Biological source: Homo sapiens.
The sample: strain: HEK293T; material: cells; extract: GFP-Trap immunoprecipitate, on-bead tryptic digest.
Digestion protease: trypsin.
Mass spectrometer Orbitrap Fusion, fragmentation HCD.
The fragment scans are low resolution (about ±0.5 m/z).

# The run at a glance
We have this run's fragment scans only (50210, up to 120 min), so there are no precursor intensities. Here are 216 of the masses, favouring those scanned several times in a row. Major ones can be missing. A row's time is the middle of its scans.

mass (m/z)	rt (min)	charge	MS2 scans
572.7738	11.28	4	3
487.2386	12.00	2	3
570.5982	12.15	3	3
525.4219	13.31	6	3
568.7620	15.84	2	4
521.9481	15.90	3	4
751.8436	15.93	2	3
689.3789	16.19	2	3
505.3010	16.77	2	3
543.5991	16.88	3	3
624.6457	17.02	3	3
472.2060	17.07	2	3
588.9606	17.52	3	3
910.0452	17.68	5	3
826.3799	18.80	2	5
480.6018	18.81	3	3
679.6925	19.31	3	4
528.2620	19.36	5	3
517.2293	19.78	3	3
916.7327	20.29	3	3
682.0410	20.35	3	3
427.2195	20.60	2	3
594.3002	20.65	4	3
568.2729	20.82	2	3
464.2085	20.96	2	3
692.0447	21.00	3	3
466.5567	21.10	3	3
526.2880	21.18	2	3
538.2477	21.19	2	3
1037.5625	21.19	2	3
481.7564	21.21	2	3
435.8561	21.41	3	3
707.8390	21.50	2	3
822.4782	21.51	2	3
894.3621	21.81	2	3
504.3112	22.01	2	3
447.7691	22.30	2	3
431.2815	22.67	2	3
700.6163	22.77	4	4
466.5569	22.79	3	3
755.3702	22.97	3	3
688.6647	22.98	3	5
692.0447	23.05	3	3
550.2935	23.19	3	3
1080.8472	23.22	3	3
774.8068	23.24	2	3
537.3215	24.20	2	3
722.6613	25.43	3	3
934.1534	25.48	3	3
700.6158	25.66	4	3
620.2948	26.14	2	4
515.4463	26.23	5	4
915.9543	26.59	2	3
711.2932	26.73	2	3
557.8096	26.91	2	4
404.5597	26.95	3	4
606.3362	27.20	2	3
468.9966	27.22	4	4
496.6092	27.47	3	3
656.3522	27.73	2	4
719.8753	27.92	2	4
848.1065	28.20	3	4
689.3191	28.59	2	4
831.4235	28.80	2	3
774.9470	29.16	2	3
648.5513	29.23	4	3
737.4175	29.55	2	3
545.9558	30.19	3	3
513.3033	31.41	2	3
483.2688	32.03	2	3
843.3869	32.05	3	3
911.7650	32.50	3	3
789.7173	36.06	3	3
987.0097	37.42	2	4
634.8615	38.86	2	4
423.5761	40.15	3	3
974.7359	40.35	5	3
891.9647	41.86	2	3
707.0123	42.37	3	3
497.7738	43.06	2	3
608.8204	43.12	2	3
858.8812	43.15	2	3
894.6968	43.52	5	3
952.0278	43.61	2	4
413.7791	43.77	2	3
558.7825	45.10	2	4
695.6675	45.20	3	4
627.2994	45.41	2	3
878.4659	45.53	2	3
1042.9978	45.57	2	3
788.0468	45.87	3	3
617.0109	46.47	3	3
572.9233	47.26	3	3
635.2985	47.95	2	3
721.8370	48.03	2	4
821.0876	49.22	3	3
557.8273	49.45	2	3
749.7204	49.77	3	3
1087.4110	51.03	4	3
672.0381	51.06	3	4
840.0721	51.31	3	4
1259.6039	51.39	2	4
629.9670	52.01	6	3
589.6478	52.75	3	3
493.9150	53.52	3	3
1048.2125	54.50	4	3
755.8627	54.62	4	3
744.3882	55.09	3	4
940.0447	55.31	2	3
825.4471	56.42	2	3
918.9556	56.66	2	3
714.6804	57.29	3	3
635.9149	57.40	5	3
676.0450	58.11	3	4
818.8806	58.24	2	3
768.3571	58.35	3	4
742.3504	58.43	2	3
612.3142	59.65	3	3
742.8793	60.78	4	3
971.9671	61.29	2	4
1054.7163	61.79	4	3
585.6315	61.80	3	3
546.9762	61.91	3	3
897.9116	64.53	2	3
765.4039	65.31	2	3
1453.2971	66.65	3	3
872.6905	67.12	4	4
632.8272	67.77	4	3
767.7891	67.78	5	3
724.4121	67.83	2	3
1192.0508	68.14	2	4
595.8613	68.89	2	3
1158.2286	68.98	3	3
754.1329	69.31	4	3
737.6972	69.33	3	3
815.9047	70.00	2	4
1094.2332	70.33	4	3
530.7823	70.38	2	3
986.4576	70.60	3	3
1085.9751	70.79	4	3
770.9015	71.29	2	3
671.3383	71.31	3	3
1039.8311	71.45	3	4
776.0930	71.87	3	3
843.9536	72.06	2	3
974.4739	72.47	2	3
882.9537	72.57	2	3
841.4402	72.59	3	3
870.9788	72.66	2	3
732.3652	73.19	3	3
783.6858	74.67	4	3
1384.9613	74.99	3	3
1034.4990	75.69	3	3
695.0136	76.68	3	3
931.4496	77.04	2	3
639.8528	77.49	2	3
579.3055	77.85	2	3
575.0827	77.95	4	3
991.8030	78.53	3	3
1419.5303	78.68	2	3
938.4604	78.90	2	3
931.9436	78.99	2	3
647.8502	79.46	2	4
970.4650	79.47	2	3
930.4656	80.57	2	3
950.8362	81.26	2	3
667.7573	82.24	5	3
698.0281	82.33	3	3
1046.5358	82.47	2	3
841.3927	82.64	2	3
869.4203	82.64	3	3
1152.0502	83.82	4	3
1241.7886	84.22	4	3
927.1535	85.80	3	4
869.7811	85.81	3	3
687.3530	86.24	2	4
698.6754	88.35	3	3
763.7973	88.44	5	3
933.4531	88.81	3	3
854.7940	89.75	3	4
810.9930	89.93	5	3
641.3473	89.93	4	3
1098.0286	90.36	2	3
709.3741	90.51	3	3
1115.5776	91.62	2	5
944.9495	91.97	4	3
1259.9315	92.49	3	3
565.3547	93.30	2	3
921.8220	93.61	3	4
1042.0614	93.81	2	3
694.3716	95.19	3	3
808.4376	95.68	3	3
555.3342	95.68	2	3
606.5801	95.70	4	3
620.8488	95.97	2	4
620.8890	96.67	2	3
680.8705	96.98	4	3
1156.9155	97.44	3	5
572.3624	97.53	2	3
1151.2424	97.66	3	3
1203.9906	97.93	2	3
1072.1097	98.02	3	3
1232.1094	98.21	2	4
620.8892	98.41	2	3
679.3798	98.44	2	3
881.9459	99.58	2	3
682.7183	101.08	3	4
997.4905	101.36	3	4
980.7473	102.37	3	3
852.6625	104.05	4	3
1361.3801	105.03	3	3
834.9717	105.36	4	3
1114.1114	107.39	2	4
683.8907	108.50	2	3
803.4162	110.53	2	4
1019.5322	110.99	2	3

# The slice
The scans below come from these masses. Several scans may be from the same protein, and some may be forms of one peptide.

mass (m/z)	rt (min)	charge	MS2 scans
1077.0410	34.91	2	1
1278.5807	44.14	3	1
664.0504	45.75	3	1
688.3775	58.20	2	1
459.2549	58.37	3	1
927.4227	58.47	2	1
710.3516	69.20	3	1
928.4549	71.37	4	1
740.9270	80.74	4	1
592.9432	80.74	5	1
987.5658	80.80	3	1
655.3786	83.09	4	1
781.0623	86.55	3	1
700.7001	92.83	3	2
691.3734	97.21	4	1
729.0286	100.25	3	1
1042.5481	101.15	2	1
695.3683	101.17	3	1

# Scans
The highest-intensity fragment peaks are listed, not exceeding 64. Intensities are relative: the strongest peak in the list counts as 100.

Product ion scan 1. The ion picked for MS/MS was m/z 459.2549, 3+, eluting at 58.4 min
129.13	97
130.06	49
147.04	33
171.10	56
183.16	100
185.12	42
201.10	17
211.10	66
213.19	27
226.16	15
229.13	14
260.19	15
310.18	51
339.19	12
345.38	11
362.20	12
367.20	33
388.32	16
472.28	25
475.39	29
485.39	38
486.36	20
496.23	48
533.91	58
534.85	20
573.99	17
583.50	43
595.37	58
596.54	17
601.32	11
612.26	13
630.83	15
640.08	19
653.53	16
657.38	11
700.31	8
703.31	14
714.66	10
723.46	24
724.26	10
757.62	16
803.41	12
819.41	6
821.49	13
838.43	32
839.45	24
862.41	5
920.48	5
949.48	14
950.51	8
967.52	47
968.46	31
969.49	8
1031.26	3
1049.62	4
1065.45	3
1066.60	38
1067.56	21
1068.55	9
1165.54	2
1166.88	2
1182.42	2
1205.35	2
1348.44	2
Assignments:
183.16 a2
129.13 y1-H2O
211.10 b2
533.91 y9 2+ or b10 2+
595.37 y5
310.18 y2 or b3
496.23 y4
967.52 y8
583.50 y10 2+
1066.60 b10 or y9
367.20 y3
147.04 y1
838.43 y7
968.46 y8 13C
475.39 y8-H2O 2+
723.46 y6
640.08 y11 2+
596.54 y5 13C
630.83 y11-H2O 2+
949.48 y8-H2O
362.20 y6 2+
724.26 y6 13C
950.51 y8-H2O 13C
862.41 b8-H2O
1165.54 y10
Candidate sequences: {"PLVVEDKVEGYK": "very high"}
Protein: Large ribosomal subunit protein uL4 (RPL4, P36578)

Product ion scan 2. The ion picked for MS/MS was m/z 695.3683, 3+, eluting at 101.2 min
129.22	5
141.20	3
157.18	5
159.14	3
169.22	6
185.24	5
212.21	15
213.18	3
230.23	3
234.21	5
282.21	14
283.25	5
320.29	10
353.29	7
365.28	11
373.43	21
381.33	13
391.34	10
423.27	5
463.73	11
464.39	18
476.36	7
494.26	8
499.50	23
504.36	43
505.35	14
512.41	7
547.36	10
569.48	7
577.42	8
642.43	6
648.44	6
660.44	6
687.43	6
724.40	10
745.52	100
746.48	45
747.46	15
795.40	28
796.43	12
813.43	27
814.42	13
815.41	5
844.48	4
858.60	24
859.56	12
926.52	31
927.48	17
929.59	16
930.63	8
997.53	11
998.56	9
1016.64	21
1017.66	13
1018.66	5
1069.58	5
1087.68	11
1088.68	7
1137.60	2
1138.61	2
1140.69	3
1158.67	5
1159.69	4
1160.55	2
Assignments:
745.52 y7
746.48 y7 13C
504.36 b4
926.52 b8
795.40 b7-H2O
813.43 b7
858.60 y8
499.50 b9 2+
373.43 y7 2+
1016.64 y10
464.39 y4
927.48 b8 13C
929.59 y9
505.35 b4 13C
814.42 b7 13C
1017.66 y10 13C
859.56 y8 13C
365.28 y3
463.73 b8 2+
997.53 b9
1087.68 y11
724.40 b6-H2O
391.34 b3
320.29 b2
998.56 b9 13C
577.42 y5
930.63 y9 13C
569.48 b11-H2O 2+
476.36 a4
1088.68 y11 13C
648.44 y6
234.21 y2
1158.67 y12
1159.69 y12 13C
1140.69 y12-H2O
1138.61 b11-NH3
1137.60 b11-H2O
Candidate sequences: {"RYAIC[+47.9847]SALAASALPALVMSK": "high"}
Protein: Large ribosomal subunit protein uL4 (RPL4, P36578)

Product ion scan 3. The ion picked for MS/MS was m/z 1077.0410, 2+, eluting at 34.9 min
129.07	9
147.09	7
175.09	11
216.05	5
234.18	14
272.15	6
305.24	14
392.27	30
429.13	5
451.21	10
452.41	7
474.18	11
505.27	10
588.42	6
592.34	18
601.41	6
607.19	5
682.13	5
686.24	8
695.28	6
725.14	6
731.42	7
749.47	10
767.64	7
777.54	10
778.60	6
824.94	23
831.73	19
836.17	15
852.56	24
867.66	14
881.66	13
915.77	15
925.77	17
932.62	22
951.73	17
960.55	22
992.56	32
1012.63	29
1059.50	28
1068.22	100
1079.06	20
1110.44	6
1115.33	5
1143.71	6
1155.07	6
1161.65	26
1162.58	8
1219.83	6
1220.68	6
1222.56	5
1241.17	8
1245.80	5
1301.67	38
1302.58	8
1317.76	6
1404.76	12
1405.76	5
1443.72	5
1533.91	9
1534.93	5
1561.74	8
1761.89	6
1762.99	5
Assignments:
1068.22 p-H2O 2+
1301.67 b12
992.56 b9
392.27 y4
1161.65 y11
852.56 y8
824.94 b15 2+
932.62 y17 2+
960.55 b18 2+
831.73 y15 2+
592.34 y6
234.18 y2
305.24 y3
881.66 b16 2+
1404.76 y13
175.09 b2
474.18 b5-H2O
505.27 y5
749.47 b7
129.07 y1-H2O
1533.91 y14
1162.58 y11 13C
1561.74 b14
1302.58 b12 13C
731.42 b7-H2O
767.64 y14 2+
272.15 b3-H2O
1317.76 y12
1761.89 b16
1143.71 y11-H2O
1405.76 y13 13C
1534.93 y14 13C
Candidate sequences: {"SSDTTKESRPPDFISISASK": "very high"}
Protein: HMG box transcription factor BBX (BBX, Q8WY36)

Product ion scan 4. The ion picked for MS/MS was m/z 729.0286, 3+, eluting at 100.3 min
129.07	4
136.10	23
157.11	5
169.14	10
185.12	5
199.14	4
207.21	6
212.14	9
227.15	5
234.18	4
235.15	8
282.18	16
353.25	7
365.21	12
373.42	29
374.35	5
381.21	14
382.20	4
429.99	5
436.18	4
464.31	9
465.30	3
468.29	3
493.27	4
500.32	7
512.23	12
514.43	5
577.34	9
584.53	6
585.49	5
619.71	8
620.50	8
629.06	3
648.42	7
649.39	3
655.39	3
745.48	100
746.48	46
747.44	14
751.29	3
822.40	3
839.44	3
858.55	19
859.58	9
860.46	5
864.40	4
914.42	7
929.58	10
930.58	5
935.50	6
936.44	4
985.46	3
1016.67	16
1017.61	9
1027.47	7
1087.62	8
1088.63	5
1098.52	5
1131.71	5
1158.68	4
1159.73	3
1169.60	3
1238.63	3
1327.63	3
Compared with scan 2, the neutral mass is about 100.98 Da heavier. Recurring here: that scan's y6, y7, y7 2+, y8, y9, y10, y11 and y12. Moved by the same mass: scan 2's b7 to 914.42 (b6 here), b8 to 1027.47 (b7 here), b9 to 1098.52 (b8 here).
Assignments:
745.48 y7
746.48 y7 13C
373.42 y7 2+
136.10 Imm-Y
858.55 y8
1016.67 y10
365.21 y3
929.58 y9
1017.61 y10 13C
577.34 y5
464.31 y4
859.58 y8 13C
235.15 b2
619.71 b10-H2O 2+
1087.62 y11
914.42 b6
1027.47 b7
648.42 y6
207.21 a2
1098.52 b8
1088.63 y11 13C
429.99 y8 2+
930.58 y9 13C
234.18 y2
1158.68 y12
1327.63 b11
649.39 y6 13C
655.39 b11-H2O 2+
1238.63 b10-H2O
1169.60 b9
1159.73 y12 13C
Candidate sequences: {"YAIC[+305.0682]SALAASALPALVMSK": "high"}
Protein: Large ribosomal subunit protein uL4 (RPL4, P36578)

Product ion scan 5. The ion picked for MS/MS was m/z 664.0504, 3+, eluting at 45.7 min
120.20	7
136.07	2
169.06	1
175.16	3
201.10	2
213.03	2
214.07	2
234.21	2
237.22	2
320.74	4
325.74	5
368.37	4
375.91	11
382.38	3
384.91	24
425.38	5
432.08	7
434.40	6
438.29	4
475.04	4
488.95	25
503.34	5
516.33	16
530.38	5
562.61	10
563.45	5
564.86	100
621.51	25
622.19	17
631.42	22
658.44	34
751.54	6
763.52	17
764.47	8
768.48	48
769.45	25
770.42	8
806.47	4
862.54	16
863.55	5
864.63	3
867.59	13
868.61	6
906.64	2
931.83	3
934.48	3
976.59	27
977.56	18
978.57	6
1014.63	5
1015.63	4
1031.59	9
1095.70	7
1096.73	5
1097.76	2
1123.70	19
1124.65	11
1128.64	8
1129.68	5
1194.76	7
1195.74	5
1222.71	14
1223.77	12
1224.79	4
Assignments:
564.86 y9 2+
768.48 y6
658.44 p-H2O 3+
976.59 b9
769.45 y6 13C
488.95 b9 2+
384.91 y6 2+
631.42 y5
1123.70 b10
977.56 b9 13C
763.52 b7
862.54 b8
1222.71 b11
867.59 y7
1223.77 b11 13C
1124.65 b10 13C
562.61 b10 2+
1128.64 y9
764.47 b7 13C
432.08 b8 2+
120.20 Imm-F
434.40 y7 2+
751.54 y6-NH3
868.61 y7 13C
325.74 b6 2+
863.55 b8 13C
530.38 y4
1129.68 y9 13C
1014.63 y8
438.29 b4
1015.63 y8 13C
382.38 b7 2+
169.06 b2
Candidate sequences: {"APIRPDIVNFVHTNLRK": "very high"}
Protein: Large ribosomal subunit protein uL4 (RPL4, P36578)

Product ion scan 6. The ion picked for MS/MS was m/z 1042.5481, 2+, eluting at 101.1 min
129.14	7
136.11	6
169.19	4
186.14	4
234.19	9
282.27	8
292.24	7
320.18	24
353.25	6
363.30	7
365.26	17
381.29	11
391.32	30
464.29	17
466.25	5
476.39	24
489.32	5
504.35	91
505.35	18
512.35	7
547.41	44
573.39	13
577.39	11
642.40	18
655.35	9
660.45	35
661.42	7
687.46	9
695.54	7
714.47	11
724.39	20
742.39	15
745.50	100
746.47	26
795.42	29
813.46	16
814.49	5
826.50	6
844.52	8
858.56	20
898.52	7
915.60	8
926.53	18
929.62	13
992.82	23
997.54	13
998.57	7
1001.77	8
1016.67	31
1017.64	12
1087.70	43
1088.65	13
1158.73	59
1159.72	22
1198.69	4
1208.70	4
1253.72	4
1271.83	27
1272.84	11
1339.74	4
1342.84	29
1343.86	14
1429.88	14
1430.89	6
Same neutral mass as scan 2, at another charge and at about the same time. Shared peaks include scan 2's y4, y5, y7, y8, y9, y10, y11 and y12.
Assignments:
745.50 y7
504.35 b4
1158.73 y12
1087.70 y11
1016.67 y10
391.32 b3
1342.84 y14
795.42 b7-H2O
1271.83 y13
746.47 y7 13C
320.18 b2
476.39 a4
1159.72 y12 13C
858.56 y8
724.39 b6-H2O
926.53 b8
505.35 b4 13C
365.26 y3
464.29 y4
813.46 b7
742.39 b6
1343.86 y14 13C
1429.88 y15
1088.65 y11 13C
929.62 y9
997.54 b9
1017.64 y10 13C
714.47 a6
577.39 y5
1272.84 y13 13C
234.19 y2
655.35 b5
363.30 a3
898.52 a8
292.24 a2
136.11 Imm-Y
1430.89 y15 13C
814.49 b7 13C
1208.70 b12-H2O
1198.69 a12
1339.74 b13
1253.72 y13-H2O
Candidate sequences: {"RYAIC[+47.9847]SALAASALPALVMSK": "high"}
Protein: Large ribosomal subunit protein uL4 (RPL4, P36578)

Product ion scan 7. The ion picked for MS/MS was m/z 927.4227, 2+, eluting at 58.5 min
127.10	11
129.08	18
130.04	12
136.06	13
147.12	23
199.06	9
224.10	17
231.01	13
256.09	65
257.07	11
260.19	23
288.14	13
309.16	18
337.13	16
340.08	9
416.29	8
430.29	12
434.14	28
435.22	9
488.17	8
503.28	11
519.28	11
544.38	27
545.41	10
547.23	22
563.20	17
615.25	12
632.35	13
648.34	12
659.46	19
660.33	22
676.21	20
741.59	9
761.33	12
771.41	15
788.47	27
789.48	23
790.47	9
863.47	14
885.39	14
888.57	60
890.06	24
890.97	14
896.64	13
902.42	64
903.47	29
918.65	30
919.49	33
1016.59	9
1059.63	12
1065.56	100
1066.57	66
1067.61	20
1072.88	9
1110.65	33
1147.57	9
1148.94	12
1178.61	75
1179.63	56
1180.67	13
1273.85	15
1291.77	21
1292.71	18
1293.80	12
Assignments:
1065.56 y9
1178.61 y10
1066.57 y9 13C
902.42 y8
1179.63 y10 13C
918.65 p-H2O 2+
903.47 y8 13C
788.47 y7
544.38 y5
147.12 y1
260.19 y2
1291.77 y11
676.21 b4
659.46 y6
129.08 y1-H2O
1292.71 y11 13C
563.20 b3
771.41 b5-H2O or y7-NH3
136.06 Imm-Y
430.29 y4
761.33 a5
648.34 a4
127.10 a2
545.41 y5 13C
Candidate sequences: {"GPC[+305.0682]IIYNEDNGIIK": "high"}
Protein: Large ribosomal subunit protein uL4 (RPL4, P36578)

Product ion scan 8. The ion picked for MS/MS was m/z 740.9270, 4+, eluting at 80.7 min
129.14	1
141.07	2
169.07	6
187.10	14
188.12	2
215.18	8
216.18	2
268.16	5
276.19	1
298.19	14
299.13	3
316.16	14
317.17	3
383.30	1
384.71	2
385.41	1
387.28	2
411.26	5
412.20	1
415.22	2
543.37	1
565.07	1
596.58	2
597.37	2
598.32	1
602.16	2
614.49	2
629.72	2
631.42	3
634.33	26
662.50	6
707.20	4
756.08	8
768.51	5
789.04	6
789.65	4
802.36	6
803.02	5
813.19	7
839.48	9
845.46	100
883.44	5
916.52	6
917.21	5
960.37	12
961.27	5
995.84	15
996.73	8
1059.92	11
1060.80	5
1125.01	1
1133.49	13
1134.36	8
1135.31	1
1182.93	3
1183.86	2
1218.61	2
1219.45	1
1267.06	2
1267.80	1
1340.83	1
Relative to scan 5, this peptide measures about 970.55 Da heavier. Recurring here: scan 5's y5, y6 and y6 2+. Moved by the same mass, divided by the ion's charge: that scan's b8 2+ to 917.21 (b17 2+ here).
Assignments:
995.84 y17 2+
187.10 a2
298.19 b3-H2O
316.16 b3
1133.49 y19 2+
960.37 y16 2+
1059.92 y18 2+
756.08 y19 3+
215.18 b2
789.04 y20 3+
768.51 y6
411.26 b4-H2O
917.21 b17 2+
631.42 y5
1182.93 y20 2+
597.37 b6
384.71 y6 2+
1267.06 y22 2+
598.32 b6 13C
412.20 b4-H2O 13C
Candidate sequences: {"N[+0.9840]VTLPAVFKAPIRPDIVNFVHTNLRK": "high"}
Protein: Large ribosomal subunit protein uL4 (RPL4, P36578)

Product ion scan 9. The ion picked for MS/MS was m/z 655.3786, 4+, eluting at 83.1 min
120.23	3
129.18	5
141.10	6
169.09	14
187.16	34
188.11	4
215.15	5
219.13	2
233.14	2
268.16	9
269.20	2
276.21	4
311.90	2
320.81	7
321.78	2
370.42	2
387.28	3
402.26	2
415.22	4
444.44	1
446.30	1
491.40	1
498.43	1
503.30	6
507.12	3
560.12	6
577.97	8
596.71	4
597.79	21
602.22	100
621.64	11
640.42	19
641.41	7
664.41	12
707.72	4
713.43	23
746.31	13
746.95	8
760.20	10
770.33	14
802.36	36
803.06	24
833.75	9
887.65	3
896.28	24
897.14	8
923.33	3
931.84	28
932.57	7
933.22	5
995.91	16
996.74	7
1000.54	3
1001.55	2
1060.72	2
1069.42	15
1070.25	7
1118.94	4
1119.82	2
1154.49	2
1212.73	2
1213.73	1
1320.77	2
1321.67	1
Assignments:
802.36 y21 3+
187.16 a2
931.84 y16 2+ or b17-H2O 2+
896.28 y15 2+
597.79 b11 2+ or y15 3+
640.42 y5
995.91 y17 2+
1069.42 y18 2+
746.31 y19 3+
664.41 y11 2+ or y17 3+
621.64 y16 3+ or b17-H2O 3+
760.20 b14 2+
320.81 y5 2+
641.41 y5 13C
503.30 y4
215.15 b2
1118.94 y19 2+
120.23 Imm-F
1000.54 y8
1001.55 y8 13C
402.26 y3
1212.73 y10
1213.73 y10 13C
Candidate sequences: {"TLPAVFKAPIRPDIVNFVHTNLR": "very high"}
Protein: Large ribosomal subunit protein uL4 (RPL4, P36578)

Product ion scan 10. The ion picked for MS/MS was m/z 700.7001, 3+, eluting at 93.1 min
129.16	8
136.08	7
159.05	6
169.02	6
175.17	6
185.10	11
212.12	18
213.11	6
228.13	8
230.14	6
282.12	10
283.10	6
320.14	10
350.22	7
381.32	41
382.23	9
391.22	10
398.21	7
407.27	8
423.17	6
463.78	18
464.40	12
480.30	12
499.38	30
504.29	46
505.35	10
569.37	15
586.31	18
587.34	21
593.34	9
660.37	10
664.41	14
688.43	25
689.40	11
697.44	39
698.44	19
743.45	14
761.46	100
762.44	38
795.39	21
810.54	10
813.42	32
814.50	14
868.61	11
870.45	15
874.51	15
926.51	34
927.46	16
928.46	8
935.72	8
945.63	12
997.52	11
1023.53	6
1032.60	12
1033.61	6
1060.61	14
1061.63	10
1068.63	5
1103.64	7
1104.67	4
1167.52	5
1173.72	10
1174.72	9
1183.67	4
Against scan 2, the neutral mass is about 16.00 Da heavier. Recurring here: that scan's b2, b3, b4, b7, b8, b8 2+, b9 and b9 2+. Moved by the same mass: that scan's y3 to 381.32, y4 to 480.30, y5 to 593.34, y6 to 664.41, y7 to 761.46.
Assignments:
761.46 y7
504.29 b4
381.32 y3
762.44 y7 13C
926.51 b8
813.42 b7
499.38 b9 2+
795.39 b7-H2O
463.78 b8 2+
927.46 b8 13C
874.51 y8
569.37 b11-H2O 2+
743.45 y7-H2O
814.50 b7 13C
664.41 y6
480.30 y4
1032.60 y10
945.63 y9
997.52 b9
505.35 b4 13C
320.14 b2
391.22 b3
382.23 y3 13C
593.34 y5
407.27 b7 2+
136.08 Imm-Y
1103.64 y11
1033.61 y10 13C
1068.63 b10
1104.67 y11 13C
Candidate sequences: {"RYAIC[+47.9847]SALAASALPALVM[+15.9949]SK": "high"}
Protein: Large ribosomal subunit protein uL4 (RPL4, P36578)

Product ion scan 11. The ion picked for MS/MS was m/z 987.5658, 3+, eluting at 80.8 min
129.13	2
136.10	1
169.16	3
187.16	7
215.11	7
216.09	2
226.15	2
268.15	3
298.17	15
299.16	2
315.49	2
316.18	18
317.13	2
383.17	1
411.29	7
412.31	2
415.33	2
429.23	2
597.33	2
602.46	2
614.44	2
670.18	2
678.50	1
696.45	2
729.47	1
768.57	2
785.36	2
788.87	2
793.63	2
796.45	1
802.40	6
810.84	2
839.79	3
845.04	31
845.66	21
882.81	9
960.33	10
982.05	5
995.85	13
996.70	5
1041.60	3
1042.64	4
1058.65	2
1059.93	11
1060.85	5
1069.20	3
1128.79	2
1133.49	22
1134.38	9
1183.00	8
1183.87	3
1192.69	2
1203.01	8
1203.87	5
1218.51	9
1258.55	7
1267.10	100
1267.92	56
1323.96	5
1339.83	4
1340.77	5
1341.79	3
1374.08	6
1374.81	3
The same neutral mass as scan 8, in a different charge state and at about the same time. The peaks in common include that scan's b3, b6, y16 2+, y17 2+, y18 2+, y19 2+, y20 2+ and y22 2+.
Assignments:
1267.10 y22 2+
845.04 y22 3+
1133.49 y19 2+
316.18 b3
298.17 b3-H2O
995.85 y17 2+
1059.93 y18 2+
960.33 y16 2+
882.81 y23 3+
1218.51 y21 2+
1183.00 y20 2+
411.29 b4-H2O
187.16 a2
215.11 b2
1374.08 y24 2+
1340.77 y11
1042.64 b10
1341.79 y11 13C
1128.79 y9
129.13 y1-H2O
429.23 b4
412.31 b4-H2O 13C
597.33 b6
Candidate sequences: {"N[+0.9840]VTLPAVFKAPIRPDIVNFVHTNLRK": "very high"}
Protein: Large ribosomal subunit protein uL4 (RPL4, P36578)

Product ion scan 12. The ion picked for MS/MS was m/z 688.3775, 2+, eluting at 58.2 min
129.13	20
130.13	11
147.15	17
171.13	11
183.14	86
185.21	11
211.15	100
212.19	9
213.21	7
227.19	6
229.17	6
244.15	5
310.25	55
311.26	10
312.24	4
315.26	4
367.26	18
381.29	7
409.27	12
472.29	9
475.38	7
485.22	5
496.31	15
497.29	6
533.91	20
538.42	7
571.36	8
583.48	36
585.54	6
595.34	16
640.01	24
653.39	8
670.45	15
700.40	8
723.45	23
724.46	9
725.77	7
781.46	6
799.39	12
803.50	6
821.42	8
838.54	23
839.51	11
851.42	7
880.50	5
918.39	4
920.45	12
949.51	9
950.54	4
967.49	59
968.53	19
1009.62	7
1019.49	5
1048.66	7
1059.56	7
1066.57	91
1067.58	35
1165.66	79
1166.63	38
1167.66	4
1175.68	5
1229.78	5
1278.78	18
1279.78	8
Same neutral mass as scan 1, in a different charge state and at about the same time. Shared peaks include scan 1's y4, y5, y6, y7, y8, y10, y10 2+ and y11 2+.
Assignments:
211.15 b2
1066.57 y9
183.14 a2
1165.66 y10
967.49 y8
310.25 y2 or b3
1166.63 y10 13C
583.48 y10 2+
1067.58 y9 13C
640.01 y11 2+
838.54 y7
723.45 y6
129.13 y1-H2O
533.91 y9 2+ or b10 2+
968.53 y8 13C
1278.78 y11
367.26 y3
147.15 y1
595.34 y5
496.31 y4
409.27 b4
839.51 y7 13C
949.51 y8-H2O
724.46 y6 13C
653.39 b6
1279.78 y11 13C
821.42 y7-NH3
381.29 a4
538.42 b5
475.38 y8-H2O 2+
1009.62 b9
781.46 b7
497.29 y4 13C
880.50 b8
1229.78 b11
Candidate sequences: {"PLVVEDKVEGYK": "very high"}
Protein: Large ribosomal subunit protein uL4 (RPL4, P36578)

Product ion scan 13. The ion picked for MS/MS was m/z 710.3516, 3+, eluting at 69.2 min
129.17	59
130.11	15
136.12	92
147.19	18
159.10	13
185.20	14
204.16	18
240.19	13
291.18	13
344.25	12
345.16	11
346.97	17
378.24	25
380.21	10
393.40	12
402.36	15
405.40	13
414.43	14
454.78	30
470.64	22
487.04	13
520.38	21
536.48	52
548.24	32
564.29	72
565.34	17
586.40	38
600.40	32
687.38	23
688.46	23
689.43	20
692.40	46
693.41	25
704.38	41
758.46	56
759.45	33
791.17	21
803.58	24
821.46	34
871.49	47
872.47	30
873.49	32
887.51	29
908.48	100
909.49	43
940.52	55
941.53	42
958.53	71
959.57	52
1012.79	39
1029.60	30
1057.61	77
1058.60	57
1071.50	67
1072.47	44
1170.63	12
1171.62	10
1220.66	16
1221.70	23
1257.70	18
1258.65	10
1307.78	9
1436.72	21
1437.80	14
Assignments:
908.48 y9
136.12 Imm-Y
564.29 y6
1071.50 y10
129.17 y1-H2O
536.48 y10 2+
692.40 y7
1072.47 y10 13C
909.49 y9 13C
704.38 p-H2O 3+
821.46 y8
454.78 y9 2+
693.41 y7 13C
378.24 y4
1221.70 b11
791.17 y15 2+
147.19 y1
1257.70 y12
204.16 y2
346.97 y7 2+
565.34 y6 13C
291.18 y3
1170.63 y11
1258.65 y12 13C
380.21 b7 2+
1171.62 y11 13C
Candidate sequences: {"M[+15.9949]ACARPLISVYSEKGESSGK": "very high"}
Protein: Large ribosomal subunit protein uL4 (RPL4, P36578)

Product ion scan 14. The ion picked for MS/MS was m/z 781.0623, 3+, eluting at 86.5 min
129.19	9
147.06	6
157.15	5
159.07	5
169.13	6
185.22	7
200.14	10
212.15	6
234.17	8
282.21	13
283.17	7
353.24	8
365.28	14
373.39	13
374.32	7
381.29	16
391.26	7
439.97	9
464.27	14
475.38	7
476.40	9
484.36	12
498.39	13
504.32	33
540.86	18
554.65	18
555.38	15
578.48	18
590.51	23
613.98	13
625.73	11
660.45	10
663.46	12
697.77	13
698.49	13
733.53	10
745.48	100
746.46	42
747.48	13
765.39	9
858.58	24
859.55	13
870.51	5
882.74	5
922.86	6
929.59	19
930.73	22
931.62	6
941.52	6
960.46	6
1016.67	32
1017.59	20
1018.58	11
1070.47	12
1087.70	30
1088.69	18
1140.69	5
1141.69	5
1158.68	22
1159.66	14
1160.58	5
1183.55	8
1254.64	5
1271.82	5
Compared with scan 4, the neutral mass is about 156.10 Da heavier. Recurring here: scan 4's y4, y7, y7 2+, y8, y9, y10, y11 and y12. Moved by the same mass: scan 4's b2 to 391.26 (b3 here), b6 to 1070.47 (b7 here), b7 to 1183.55 (b8 here), b8 to 1254.64 (b9 here).
Assignments:
745.48 y7
746.46 y7 13C
504.32 b4
1016.67 y10
1087.70 y11
858.58 y8
1158.68 y12
930.73 b16-H2O 2+
1017.59 y10 13C
929.59 y9
1088.69 y11 13C
1159.66 y12 13C
365.28 y3
464.27 y4
373.39 y7 2+
859.55 y8 13C
1070.47 b7
733.53 b12-H2O 2+
129.19 a1 or y1-H2O
1183.55 b8
234.17 y2
391.26 b3
147.06 y1
1254.64 b9
1140.69 y12-H2O
1271.82 y13
Candidate sequences: {"RYAIC[+305.0682]SALAASALPALVMSK": "moderate"}
Protein: Large ribosomal subunit protein uL4 (RPL4, P36578), if the peptide is right

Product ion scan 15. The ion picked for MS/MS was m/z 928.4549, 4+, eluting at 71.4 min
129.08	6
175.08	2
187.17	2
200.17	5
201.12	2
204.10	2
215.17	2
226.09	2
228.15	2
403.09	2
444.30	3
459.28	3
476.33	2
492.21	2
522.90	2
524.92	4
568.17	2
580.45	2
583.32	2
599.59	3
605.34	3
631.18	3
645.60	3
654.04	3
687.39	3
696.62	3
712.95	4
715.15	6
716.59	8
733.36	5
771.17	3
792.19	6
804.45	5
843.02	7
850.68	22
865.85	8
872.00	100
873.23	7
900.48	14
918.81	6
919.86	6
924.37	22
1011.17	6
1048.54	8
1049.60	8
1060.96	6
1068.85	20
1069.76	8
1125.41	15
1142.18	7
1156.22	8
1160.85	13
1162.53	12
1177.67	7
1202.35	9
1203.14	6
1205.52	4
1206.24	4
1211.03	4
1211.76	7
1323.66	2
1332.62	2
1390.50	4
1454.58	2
Assignments:
924.37 p-H2O 4+
1068.85 b18 2+
1125.41 b19 2+
1160.85 b20 2+
1202.35 b21-H2O 2+
1048.54 y9
1156.22 y30-H2O 3+ or y30-NH3 3+
1177.67 y10
1011.17 b17 2+
129.08 y1-H2O
200.17 a2
804.45 y7
733.36 y6
1211.03 b21 2+
524.92 y9 2+
444.30 b4
459.28 y4-NH3
605.34 y5
228.15 b2
476.33 y4
Candidate sequences: {"NISEIRELENIEEHQSVDIATLEDEAQENKSK": "very high"}
Protein: Structural maintenance of chromosomes protein 6 (SMC6, Q96SB8)

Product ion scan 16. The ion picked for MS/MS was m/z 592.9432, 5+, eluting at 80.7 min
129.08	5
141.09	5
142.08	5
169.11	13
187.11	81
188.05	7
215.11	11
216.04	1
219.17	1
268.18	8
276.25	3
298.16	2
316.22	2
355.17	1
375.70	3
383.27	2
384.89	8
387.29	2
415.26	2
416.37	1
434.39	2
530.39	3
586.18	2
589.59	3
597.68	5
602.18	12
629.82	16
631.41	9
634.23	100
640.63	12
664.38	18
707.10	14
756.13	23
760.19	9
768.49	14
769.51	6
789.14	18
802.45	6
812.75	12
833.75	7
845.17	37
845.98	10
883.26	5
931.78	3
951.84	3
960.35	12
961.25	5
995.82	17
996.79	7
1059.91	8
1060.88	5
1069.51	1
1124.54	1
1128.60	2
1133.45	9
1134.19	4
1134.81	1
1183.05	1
Same neutral mass as scan 8, at another charge and at about the same time. The peaks in common include that scan's y6, y6 2+, y16 2+, y17 2+, y18 2+, y19 2+, y19 3+ and y20 3+.
Assignments:
187.11 a2
845.17 y22 3+
756.13 y19 3+
789.14 y20 3+
664.38 y17 3+
995.82 y17 2+
768.49 y6
707.10 y18 3+
960.35 y16 2+
602.18 y15-H2O 3+
812.75 y21 3+
640.63 y16 3+
215.11 b2
1133.45 y19 2+
631.41 y5
1059.91 y18 2+
384.89 y6 2+
769.51 y6 13C
129.08 y1-H2O
530.39 y4
589.59 p-H2O 5+
298.16 b3-H2O
1128.60 y9
Candidate sequences: {"N[+0.9840]VTLPAVFKAPIRPDIVNFVHTNLRK": "high"}
Protein: Large ribosomal subunit protein uL4 (RPL4, P36578)

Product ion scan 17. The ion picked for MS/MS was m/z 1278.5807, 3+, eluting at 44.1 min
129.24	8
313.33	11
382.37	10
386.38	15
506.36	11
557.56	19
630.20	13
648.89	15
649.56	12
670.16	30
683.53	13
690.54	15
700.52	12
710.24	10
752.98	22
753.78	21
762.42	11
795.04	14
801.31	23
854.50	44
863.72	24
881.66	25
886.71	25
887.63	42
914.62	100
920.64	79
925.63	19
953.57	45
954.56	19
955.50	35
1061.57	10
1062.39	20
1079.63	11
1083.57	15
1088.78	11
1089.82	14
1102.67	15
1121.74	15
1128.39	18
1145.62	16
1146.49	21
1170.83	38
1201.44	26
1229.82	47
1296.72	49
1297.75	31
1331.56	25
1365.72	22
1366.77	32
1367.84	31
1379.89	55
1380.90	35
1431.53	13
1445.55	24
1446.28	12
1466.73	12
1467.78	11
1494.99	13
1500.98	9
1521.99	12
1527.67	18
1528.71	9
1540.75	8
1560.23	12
Assignments:
1379.89 y12
953.57 b8
854.50 y7
1380.90 y12 13C
955.50 y8
1366.77 b23-H2O 2+
1365.72 b12
954.56 b8 13C
386.38 y3
1102.67 b18 2+
1083.57 y9
690.54 y12 2+
683.53 b12 2+
1466.73 y13
1467.78 y13 13C
313.33 a3
129.24 a1
Candidate sequences: {"RSPSSQYFPSNNYQQQQYYSPQAQTPDQQPNR as its M+1 isotope": "low", "RSPSSQYFPSNNYQ[+0.9840]QQQYYSPQAQTPDQQPNR": "very low", "RSPSSQYFPSNNYQQQQ[+0.9840]YYSPQAQTPDQQPNR": "very low", "RSPSSQYFPSNNYQQQ[+0.9840]QYYSPQAQTPDQQPNR": "very low"}
Protein: SLAIN motif-containing protein 1 (SLAIN1, Q8ND83), if the peptide is right

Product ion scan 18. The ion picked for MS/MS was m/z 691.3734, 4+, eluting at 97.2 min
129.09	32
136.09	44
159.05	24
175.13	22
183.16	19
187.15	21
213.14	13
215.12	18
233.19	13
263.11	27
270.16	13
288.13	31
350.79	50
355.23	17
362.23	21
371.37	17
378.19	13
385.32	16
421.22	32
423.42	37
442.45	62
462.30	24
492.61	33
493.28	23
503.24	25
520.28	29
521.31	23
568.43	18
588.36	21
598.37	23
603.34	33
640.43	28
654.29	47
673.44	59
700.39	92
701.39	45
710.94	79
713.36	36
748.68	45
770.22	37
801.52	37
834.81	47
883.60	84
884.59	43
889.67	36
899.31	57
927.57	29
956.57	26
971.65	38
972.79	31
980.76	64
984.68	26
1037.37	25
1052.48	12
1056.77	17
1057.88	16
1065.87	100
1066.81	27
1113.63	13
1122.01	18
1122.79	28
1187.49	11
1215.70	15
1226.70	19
Assignments:
1065.87 y19 2+
883.60 y7
710.94 y19 3+
980.76 y17 2+
442.45 y7 2+
673.44 y5
899.31 y16 2+
834.81 y15 2+
654.29 y17 3+
748.68 y20 3+
136.09 Imm-Y
884.59 y7 13C
770.22 y14 2+
129.09 y1-H2O
421.22 b4
288.13 b3-H2O
520.28 b5
984.68 y8
159.05 b2
1226.70 y11
1122.01 y20 2+
1056.77 y19-H2O 2+
Candidate sequences: {"GTFDVIGLYEEAIKNGATPIQELRK": "very high"}
Protein: Cytoskeleton-associated protein 2-like (CKAP2L, Q8IYA6)

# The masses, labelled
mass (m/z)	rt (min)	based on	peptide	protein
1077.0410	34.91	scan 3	SSDTTKESRPPDFISISASK	BBX
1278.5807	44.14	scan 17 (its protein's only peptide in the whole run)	RSPSSQYFPSNNYQQQQYYSPQAQTPDQQPNR as its M+1 isotope (only a guess)	SLAIN1, if the peptide is right (rests on one peptide)
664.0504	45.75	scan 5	APIRPDIVNFVHTNLRK	RPL4
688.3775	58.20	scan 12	PLVVEDKVEGYK	RPL4
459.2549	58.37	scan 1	PLVVEDKVEGYK	RPL4
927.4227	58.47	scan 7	GPC[+305.0682]IIYNEDNGIIK	RPL4
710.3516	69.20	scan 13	M[+15.9949]ACARPLISVYSEKGESSGK	RPL4
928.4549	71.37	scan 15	NISEIRELENIEEHQSVDIATLEDEAQENKSK	SMC6
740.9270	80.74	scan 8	N[+0.9840]VTLPAVFKAPIRPDIVNFVHTNLRK	RPL4
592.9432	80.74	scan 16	N[+0.9840]VTLPAVFKAPIRPDIVNFVHTNLRK	RPL4
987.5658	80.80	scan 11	N[+0.9840]VTLPAVFKAPIRPDIVNFVHTNLRK	RPL4
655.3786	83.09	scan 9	TLPAVFKAPIRPDIVNFVHTNLR	RPL4
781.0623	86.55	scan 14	RYAIC[+305.0682]SALAASALPALVMSK (uncertain)	RPL4, if the peptide is right
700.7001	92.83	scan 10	RYAIC[+47.9847]SALAASALPALVM[+15.9949]SK	RPL4
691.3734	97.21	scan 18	GTFDVIGLYEEAIKNGATPIQELRK	CKAP2L
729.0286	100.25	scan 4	YAIC[+305.0682]SALAASALPALVMSK	RPL4
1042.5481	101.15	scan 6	RYAIC[+47.9847]SALAASALPALVMSK	RPL4
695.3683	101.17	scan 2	RYAIC[+47.9847]SALAASALPALVMSK	RPL4

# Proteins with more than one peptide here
- Scans 1, 2, 4, 5, 6, 7, 8, 9, 10, 11, 12, 13 and 16: 8 peptides of Large ribosomal subunit protein uL4 (RPL4, P36578). These scans cover residues 1-46, 121-140, 151-162 and 206-219 of its 427 residues. Scan 14 may belong here too.